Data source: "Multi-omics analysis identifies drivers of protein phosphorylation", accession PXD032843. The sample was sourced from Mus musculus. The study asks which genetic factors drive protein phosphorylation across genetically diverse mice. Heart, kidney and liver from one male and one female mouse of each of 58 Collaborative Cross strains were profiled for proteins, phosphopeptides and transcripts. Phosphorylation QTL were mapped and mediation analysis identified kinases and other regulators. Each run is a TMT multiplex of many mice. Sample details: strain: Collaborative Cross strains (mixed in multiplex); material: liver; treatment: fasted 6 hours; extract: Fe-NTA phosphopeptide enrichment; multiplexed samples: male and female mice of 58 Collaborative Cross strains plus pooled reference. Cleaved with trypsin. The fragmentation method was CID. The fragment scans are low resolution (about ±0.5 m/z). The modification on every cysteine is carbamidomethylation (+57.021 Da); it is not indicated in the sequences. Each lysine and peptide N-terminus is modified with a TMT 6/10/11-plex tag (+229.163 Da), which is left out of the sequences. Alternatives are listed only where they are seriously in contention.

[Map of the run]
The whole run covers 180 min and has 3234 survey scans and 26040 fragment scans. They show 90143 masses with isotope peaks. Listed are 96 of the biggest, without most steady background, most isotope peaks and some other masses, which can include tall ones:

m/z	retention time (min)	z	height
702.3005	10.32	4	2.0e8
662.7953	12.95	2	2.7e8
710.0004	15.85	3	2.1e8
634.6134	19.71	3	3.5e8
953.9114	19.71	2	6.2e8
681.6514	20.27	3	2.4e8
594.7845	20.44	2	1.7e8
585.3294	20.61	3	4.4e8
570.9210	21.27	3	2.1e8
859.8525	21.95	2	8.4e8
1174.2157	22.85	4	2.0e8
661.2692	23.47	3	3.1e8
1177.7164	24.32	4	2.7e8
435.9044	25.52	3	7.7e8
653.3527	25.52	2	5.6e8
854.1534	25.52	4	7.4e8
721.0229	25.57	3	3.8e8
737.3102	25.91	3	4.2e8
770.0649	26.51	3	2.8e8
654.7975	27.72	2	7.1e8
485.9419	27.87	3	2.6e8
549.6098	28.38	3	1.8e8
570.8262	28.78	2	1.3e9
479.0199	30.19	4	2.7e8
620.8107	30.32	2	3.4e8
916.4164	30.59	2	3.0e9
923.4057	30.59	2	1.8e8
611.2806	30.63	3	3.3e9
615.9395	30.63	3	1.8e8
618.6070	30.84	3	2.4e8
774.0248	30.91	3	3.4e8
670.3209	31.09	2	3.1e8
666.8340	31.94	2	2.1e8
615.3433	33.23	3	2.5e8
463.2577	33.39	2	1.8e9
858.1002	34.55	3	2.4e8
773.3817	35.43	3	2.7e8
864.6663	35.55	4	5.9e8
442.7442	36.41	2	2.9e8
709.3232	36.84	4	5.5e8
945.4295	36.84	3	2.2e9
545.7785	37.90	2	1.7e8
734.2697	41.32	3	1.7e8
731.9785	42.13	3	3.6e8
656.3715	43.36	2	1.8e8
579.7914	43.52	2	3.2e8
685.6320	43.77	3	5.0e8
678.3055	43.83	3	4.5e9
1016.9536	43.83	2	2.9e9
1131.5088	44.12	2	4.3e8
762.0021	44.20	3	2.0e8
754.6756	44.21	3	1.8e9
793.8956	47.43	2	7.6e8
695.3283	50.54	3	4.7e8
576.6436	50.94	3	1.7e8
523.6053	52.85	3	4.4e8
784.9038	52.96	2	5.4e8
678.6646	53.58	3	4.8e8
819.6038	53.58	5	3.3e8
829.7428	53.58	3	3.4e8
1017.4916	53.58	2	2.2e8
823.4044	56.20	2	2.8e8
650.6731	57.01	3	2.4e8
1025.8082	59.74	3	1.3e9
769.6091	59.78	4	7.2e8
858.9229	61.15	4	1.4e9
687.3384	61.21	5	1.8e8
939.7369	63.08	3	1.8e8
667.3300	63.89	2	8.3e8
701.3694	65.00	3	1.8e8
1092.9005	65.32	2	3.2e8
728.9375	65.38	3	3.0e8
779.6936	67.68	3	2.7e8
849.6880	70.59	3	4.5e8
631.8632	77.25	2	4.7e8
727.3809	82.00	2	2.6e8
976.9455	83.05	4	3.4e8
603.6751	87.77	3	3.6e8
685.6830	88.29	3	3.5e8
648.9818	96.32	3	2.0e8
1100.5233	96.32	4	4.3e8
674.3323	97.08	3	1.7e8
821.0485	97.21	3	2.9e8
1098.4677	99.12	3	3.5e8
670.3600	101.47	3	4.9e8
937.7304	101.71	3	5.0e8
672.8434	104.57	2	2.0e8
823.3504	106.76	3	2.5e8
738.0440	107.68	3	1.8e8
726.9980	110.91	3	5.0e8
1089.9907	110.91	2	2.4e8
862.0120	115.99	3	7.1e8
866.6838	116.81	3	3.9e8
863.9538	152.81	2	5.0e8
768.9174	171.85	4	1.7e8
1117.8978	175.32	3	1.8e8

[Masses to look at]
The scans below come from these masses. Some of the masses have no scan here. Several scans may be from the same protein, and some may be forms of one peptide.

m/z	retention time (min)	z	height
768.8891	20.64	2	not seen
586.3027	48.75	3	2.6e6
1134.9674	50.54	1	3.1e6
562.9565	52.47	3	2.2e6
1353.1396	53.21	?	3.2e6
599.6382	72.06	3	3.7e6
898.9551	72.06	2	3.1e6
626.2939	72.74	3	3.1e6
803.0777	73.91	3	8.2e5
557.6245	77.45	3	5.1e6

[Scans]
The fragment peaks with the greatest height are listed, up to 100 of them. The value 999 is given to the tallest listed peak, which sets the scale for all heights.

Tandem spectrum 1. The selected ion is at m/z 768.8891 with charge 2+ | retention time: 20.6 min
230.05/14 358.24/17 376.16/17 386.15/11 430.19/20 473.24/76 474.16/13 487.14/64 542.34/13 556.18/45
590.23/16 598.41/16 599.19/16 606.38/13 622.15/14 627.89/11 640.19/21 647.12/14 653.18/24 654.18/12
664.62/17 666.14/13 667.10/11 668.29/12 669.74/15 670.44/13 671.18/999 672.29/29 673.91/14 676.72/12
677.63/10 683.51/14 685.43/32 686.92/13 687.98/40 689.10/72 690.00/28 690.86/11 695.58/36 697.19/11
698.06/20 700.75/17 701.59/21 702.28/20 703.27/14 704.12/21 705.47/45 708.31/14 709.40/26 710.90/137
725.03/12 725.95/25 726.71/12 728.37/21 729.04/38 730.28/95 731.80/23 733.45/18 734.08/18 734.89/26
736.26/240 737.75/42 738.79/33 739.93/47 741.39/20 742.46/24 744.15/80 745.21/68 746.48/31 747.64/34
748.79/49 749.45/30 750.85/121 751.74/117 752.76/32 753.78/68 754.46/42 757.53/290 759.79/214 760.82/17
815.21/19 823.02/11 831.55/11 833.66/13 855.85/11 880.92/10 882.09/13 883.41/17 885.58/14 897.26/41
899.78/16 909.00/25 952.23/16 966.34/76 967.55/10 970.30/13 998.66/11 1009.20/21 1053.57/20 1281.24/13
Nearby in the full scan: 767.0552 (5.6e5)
Peptide: AEPASPDS(ph)PK
How sure: 0.90
Also possible: none in contention
Protein: Steroid hormone receptor ERR1 (Esrra, O08580)
Labelled peaks: 759.79 is prec-H2O++, 473.24 is y2, 966.34 is b8-H3PO4, 897.26 is b7, 685.43 is b5, 640.19 is y3, 474.16 is y2 isotope

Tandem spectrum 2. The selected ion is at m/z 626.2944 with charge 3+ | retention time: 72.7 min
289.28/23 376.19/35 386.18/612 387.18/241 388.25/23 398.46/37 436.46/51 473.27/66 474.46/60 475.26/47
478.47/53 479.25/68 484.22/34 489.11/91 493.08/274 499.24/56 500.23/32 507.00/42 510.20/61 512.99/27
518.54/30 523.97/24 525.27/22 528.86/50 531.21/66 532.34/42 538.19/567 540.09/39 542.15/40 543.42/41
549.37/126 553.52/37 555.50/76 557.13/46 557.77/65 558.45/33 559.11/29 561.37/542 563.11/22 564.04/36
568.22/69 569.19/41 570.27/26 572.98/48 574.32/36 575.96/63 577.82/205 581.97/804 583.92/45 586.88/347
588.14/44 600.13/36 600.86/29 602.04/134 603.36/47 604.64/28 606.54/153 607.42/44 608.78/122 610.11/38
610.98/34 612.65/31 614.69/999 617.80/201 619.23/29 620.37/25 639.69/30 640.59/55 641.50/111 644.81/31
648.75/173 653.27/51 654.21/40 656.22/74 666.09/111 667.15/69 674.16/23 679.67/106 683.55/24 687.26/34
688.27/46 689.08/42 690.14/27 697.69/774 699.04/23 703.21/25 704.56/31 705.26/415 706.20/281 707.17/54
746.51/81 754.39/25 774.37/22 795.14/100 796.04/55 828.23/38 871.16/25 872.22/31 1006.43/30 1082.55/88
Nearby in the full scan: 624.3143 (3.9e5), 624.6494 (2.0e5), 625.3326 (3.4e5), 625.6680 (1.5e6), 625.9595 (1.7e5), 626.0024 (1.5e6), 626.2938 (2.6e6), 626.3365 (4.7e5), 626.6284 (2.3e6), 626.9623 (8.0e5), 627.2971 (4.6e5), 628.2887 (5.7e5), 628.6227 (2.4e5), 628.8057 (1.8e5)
Peptide: TISSSPS(ph)IES(ph)LPGGR
How sure: 0.90
Also possible: TISSS(ph)PSIES(ph)LPGGR (confidence 0.05)
Protein: TBC1 domain family member 5 (Tbc1d5, Q80XQ2)
Labelled peaks for the leading candidate: 697.69 is b11-H3PO4++, 386.18 is y4, 538.19 is y9++, 705.26 is b5, 586.88 is y10++, 493.08 is b8-H3PO4++, 577.82 is y10-H2O++, 606.54 is b9++, 666.09 is y6, 795.14 is y7, 489.11 is y9-H3PO4++, 1082.55 is b8, 746.51 is b11++, 568.22 is y6-H3PO4, 531.21 is b3, 499.24 is y5, 796.04 is y7 isotope

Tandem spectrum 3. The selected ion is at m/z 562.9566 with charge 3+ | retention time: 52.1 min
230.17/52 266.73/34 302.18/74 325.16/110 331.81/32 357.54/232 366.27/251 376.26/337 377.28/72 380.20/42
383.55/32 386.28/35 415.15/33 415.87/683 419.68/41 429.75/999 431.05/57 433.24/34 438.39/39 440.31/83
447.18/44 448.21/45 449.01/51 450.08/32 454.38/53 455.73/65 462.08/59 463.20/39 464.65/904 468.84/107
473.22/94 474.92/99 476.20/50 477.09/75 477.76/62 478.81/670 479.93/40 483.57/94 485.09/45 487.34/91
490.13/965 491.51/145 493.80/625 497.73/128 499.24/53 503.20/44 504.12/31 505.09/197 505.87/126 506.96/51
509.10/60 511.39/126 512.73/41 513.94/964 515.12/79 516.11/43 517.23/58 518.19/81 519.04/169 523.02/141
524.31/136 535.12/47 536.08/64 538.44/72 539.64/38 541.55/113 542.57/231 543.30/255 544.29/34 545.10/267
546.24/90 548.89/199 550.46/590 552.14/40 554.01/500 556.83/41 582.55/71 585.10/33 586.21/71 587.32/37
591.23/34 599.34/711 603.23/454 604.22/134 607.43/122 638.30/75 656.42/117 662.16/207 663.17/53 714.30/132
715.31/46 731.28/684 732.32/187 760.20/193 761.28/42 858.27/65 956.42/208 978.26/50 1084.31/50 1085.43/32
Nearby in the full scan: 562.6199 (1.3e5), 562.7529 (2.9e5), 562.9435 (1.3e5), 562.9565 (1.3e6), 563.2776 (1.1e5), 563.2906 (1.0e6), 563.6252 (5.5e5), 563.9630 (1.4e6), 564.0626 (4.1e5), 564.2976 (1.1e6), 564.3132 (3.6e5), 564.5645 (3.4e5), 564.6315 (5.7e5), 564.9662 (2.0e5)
Peptide: S(ph)ESM(ox)PVQLNK
How sure: 0.75
Also possible: SES(ph)M(ox)PVQLNK (confidence 0.20)
Protein: TBC1 domain family member 5 (Tbc1d5, Q80XQ2)
Labelled peaks for the leading candidate: 490.13 is y2, 464.65 is y6++, 599.34 is b8++, 731.28 is y4, 415.87 is y5++, 478.81 is b6++, 493.80 is b7-H3PO4++, 550.46 is b8-H3PO4++, 603.23 is y3, 376.26 is y1, 366.27 is y4++, 542.57 is b7++, 956.42 is b6, 662.16 is b4-H3PO4, 760.20 is b4, 732.32 is y4 isotope, 604.22 is y3 isotope, 714.30 is y4-NH3, 607.43 is b9-H3PO4++, 656.42 is b9++, 473.22 is y2-NH3, 377.28 is y1 isotope, 858.27 is b6-H3PO4, 663.17 is b4-H3PO4 isotope, 1084.31 is b7, 715.31 is y4-NH3 isotope, 761.28 is b4 isotope, 1085.43 is b7 isotope

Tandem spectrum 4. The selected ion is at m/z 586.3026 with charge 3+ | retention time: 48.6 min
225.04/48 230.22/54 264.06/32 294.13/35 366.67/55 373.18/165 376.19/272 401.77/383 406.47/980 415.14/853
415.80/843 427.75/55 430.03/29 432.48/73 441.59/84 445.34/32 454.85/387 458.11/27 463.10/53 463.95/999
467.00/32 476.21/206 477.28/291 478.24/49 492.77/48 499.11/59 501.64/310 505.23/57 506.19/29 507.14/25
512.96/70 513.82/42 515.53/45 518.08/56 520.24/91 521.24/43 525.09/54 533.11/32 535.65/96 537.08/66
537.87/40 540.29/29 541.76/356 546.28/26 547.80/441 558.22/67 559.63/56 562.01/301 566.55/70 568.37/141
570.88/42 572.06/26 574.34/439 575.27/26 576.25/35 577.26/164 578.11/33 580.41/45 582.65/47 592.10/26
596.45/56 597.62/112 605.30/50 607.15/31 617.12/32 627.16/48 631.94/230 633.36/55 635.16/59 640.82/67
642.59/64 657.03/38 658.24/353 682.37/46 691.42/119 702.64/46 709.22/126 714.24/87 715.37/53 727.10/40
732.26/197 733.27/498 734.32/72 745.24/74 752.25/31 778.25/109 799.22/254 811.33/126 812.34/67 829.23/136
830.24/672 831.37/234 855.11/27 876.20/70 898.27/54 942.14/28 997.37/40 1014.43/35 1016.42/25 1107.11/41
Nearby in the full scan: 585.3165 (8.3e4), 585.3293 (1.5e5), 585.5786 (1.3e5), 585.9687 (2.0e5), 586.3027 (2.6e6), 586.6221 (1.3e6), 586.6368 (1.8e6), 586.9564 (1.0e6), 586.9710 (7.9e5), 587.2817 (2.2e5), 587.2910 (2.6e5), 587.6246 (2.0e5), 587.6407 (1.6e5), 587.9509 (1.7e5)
Peptide: EFT(ph)GSPPPSATK
How sure: 0.60
Also possible: EFTGS(ph)PPPSATK (confidence 0.40)
Protein: TBC1 domain family member 5 (Tbc1d5, Q80XQ2)
Labelled peaks for the leading candidate: 463.95 is y7++, 415.14 is y6++, 733.27 is b5-H3PO4, 562.01 is b8++, 477.28 is y2, 376.19 is y1, 631.94 is b10-H2O++, 732.26 is y5, 577.26 is y10-H3PO4++, 829.23 is y6, 535.65 is y9++, 714.24 is y5-H2O, 734.32 is b5-H3PO4 isotope

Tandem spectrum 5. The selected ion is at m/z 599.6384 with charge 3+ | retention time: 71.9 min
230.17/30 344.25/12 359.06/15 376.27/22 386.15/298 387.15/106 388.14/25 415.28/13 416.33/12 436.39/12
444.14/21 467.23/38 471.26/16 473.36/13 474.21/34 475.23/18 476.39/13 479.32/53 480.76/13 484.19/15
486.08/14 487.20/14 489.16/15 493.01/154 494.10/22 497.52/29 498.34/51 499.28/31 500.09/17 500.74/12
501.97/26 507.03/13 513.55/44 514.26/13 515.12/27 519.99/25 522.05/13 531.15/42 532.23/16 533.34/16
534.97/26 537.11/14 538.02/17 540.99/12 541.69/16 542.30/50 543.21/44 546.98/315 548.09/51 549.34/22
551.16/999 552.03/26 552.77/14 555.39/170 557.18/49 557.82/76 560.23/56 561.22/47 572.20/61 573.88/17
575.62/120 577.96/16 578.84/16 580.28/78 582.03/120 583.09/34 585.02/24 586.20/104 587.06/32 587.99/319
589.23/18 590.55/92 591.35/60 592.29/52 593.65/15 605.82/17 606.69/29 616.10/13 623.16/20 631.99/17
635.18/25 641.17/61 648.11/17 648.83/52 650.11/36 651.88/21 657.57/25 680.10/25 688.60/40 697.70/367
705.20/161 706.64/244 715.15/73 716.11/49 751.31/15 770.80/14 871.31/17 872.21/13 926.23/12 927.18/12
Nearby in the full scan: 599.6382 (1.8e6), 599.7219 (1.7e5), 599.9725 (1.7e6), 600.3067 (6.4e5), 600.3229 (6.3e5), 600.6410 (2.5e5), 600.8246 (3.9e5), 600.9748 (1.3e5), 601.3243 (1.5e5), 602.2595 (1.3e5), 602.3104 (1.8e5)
Relative to scan 2, this peptide measures about 79.97 Da lighter. The peaks in common include scan 2's b3, b5 and y4. Shifted by that mass, divided by the ion's charge: that scan's b11++ to 706.64, y6 to 586.20, y7 to 715.15, y10++ to 546.98.
Peptide: TISSSPS(ph)IESLPGGR
How sure: 0.75
Also possible: TISSS(ph)PSIESLPGGR (confidence 0.20)
Protein: TBC1 domain family member 5 (Tbc1d5, Q80XQ2)
Labelled peaks for the leading candidate: 697.70 is b11-H2O++, 546.98 is y10++, 386.15 is y4, 706.64 is b11++, 705.20 is b5, 493.01 is b8-H3PO4++, 387.15 is y4 isotope, 586.20 is y6, 590.55 is y11++, 715.15 is y7, 531.15 is b3, 587.06 is y6 isotope, 444.14 is b2, 532.23 is b3 isotope

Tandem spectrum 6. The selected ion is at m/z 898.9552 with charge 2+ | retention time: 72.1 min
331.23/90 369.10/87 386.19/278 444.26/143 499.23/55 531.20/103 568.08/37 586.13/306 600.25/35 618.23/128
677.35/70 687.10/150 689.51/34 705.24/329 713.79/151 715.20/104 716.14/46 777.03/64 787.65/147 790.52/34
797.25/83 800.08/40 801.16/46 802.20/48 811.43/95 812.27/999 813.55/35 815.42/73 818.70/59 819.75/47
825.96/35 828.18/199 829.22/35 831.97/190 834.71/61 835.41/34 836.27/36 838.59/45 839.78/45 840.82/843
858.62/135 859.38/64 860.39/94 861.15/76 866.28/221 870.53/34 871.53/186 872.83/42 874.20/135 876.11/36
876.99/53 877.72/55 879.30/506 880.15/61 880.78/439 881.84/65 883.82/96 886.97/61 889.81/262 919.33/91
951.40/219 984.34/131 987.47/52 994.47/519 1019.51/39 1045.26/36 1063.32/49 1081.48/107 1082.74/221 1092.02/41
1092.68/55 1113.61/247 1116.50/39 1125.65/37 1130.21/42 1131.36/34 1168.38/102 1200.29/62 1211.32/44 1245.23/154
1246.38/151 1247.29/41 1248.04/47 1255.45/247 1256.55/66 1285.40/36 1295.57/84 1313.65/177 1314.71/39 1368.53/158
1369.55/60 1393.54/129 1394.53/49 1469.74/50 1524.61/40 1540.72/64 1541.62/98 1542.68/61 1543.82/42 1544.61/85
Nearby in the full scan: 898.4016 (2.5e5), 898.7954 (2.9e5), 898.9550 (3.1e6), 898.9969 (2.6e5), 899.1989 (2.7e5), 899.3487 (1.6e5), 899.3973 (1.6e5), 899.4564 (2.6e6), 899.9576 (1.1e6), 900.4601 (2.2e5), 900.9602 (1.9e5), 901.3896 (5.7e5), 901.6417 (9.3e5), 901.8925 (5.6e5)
Compared with scan 2, the neutral mass is about 79.97 Da lighter. Recurring here: that scan's b3, b5, y4 and y5. Shifted by that mass: that scan's y6 to 586.13, y7 to 715.20.
Peptide: TISSSPS(ph)IESLPGGR
How sure: 0.95
Also possible: none in contention
Protein: TBC1 domain family member 5 (Tbc1d5, Q80XQ2)
Labelled peaks: 994.47 is y10-H3PO4, 705.24 is b5, 586.13 is y6, 386.19 is y4, 889.81 is prec-H2O++, 1113.61 is b9-H3PO4, 1255.45 is y13-H3PO4, 951.40 is b7-H2O, 828.18 is y8, 871.53 is b7-H3PO4, 1313.65 is b11-H3PO4, 1368.53 is y14-H3PO4, 444.26 is b2, 984.34 is b8-H3PO4, 1393.54 is b11-H2O, 618.23 is b4, 1081.48 is y11-H3PO4, 715.20 is y7, 531.20 is b3, 1168.38 is y12-H3PO4, 811.43 is y8-NH3, 331.23 is b1, 369.10 is y4-NH3, 1256.55 is y13-H3PO4 isotope, 1369.55 is y14-H3PO4 isotope, 499.23 is y5, 1394.53 is b11-H2O isotope, 716.14 is y7 isotope, 1524.61 is b14-H3PO4, 1314.71 is b11-H3PO4 isotope, 829.22 is y8 isotope, 600.25 is b4-H2O

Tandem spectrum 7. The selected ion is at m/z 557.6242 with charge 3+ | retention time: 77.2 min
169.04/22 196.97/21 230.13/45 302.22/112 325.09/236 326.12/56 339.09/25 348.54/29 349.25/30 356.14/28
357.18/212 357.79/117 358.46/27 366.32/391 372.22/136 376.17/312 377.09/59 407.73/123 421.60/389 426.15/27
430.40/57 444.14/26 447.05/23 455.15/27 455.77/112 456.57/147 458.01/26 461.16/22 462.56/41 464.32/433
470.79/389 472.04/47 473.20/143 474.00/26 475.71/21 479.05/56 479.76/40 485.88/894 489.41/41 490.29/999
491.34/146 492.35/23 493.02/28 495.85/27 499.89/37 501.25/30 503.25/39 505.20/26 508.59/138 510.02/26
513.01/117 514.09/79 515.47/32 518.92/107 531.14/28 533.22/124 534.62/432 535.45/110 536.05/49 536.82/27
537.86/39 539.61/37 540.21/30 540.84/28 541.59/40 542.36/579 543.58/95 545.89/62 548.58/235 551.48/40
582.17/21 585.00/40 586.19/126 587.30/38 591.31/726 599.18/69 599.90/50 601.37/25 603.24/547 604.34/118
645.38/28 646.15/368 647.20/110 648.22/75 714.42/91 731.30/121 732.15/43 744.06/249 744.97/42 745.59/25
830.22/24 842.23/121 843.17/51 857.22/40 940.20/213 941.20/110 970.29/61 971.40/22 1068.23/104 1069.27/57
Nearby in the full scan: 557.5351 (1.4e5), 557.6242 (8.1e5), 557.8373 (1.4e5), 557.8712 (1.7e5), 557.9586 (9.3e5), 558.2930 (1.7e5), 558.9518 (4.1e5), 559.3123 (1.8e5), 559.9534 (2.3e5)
Peptide: S(ph)ESMPVQLNK
How sure: 0.60
Also possible: SES(ph)MPVQLNK (confidence 0.40)
Protein: TBC1 domain family member 5 (Tbc1d5, Q80XQ2)
Labelled peaks for the leading candidate: 490.29 is y2, 485.88 is b7-H3PO4++, 591.31 is b8++, 542.36 is b8-H3PO4++, 603.24 is y3, 464.32 is y6++, 534.62 is b7++, 366.32 is y4++, 421.60 is b6-H3PO4++ or b5++, 470.79 is b6++, 646.15 is b4-H3PO4, 376.17 is y1, 744.06 is b4, 940.20 is b6, 491.34 is y2 isotope, 473.20 is y2-NH3, 372.22 is b5-H3PO4++, 586.19 is y3-NH3, 842.23 is b6-H3PO4, 731.30 is y4, 604.34 is y3 isotope, 302.22 is y3++, 941.20 is b6 isotope, 647.20 is b4-H3PO4 isotope, 1068.23 is b7, 970.29 is b7-H3PO4, 377.09 is y1 isotope, 1069.27 is b7 isotope, 843.17 is b6-H3PO4 isotope, 732.15 is y4 isotope, 744.97 is b4 isotope, 587.30 is y3-NH3 isotope, 971.40 is b7-H3PO4 isotope

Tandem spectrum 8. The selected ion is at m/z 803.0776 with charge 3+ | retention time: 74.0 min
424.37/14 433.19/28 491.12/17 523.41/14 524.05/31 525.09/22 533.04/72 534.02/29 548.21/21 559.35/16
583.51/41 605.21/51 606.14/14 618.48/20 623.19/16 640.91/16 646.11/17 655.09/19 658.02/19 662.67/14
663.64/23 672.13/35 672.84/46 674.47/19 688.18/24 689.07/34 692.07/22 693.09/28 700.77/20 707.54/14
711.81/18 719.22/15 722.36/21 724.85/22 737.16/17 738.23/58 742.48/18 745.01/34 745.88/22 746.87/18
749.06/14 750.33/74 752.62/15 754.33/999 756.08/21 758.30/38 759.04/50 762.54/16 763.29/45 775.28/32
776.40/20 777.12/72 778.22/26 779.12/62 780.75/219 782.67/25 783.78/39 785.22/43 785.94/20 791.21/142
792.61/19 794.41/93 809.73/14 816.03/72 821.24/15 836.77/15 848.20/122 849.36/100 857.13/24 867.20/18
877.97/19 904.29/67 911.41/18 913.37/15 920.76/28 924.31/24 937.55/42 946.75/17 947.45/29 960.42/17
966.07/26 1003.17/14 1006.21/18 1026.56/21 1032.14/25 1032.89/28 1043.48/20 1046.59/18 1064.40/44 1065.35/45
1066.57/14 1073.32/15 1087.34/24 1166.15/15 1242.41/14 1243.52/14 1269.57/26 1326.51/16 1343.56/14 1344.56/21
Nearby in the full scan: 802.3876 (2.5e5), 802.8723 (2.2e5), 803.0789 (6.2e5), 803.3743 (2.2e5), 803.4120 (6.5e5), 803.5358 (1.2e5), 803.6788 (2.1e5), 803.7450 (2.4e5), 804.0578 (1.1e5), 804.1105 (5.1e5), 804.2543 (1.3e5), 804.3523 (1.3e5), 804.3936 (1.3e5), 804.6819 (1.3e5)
Peptide: SPS(ph)PVAPSPLTPTSSSGDGK
How sure: 0.70
Also possible: S(ph)PSPVAPSPLTPTSSSGDGK (confidence 0.25)
Protein: RAB6-interacting golgin (Gorab, Q8BRM2)
Labelled peaks for the leading candidate: 780.75 is y14++, 848.20 is b6, 750.33 is b6-H3PO4, 777.12 is b5, 605.21 is y4, 1064.40 is y9, 433.19 is y2, 778.22 is b5 isotope, 688.18 is y12++, 722.36 is b13-H3PO4++, 548.21 is y3, 606.14 is y4 isotope

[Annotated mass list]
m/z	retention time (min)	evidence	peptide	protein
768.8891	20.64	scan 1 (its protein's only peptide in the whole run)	AEPASPDS(ph)PK	Esrra (rests on one peptide)
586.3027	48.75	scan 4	EFT(ph)GSPPPSATK (site uncertain)	Tbc1d5
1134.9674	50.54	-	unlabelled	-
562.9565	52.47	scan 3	S(ph)ESM(ox)PVQLNK (site uncertain)	Tbc1d5
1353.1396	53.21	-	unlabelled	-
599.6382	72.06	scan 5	TISSSPS(ph)IESLPGGR (site uncertain)	Tbc1d5
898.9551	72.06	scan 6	TISSSPS(ph)IESLPGGR	Tbc1d5
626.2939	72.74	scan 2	TISSSPS(ph)IES(ph)LPGGR (site uncertain)	Tbc1d5
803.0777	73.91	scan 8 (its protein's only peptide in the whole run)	SPS(ph)PVAPSPLTPTSSSGDGK (site uncertain)	Gorab (rests on one peptide)
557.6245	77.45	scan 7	S(ph)ESMPVQLNK (site uncertain)	Tbc1d5

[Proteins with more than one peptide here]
- Scans 2, 3, 4, 5, 6 and 7: 3 peptides of TBC1 domain family member 5 (Tbc1d5, Q80XQ2). These scans cover residues 544-553 and 559-585 of its 815 residues.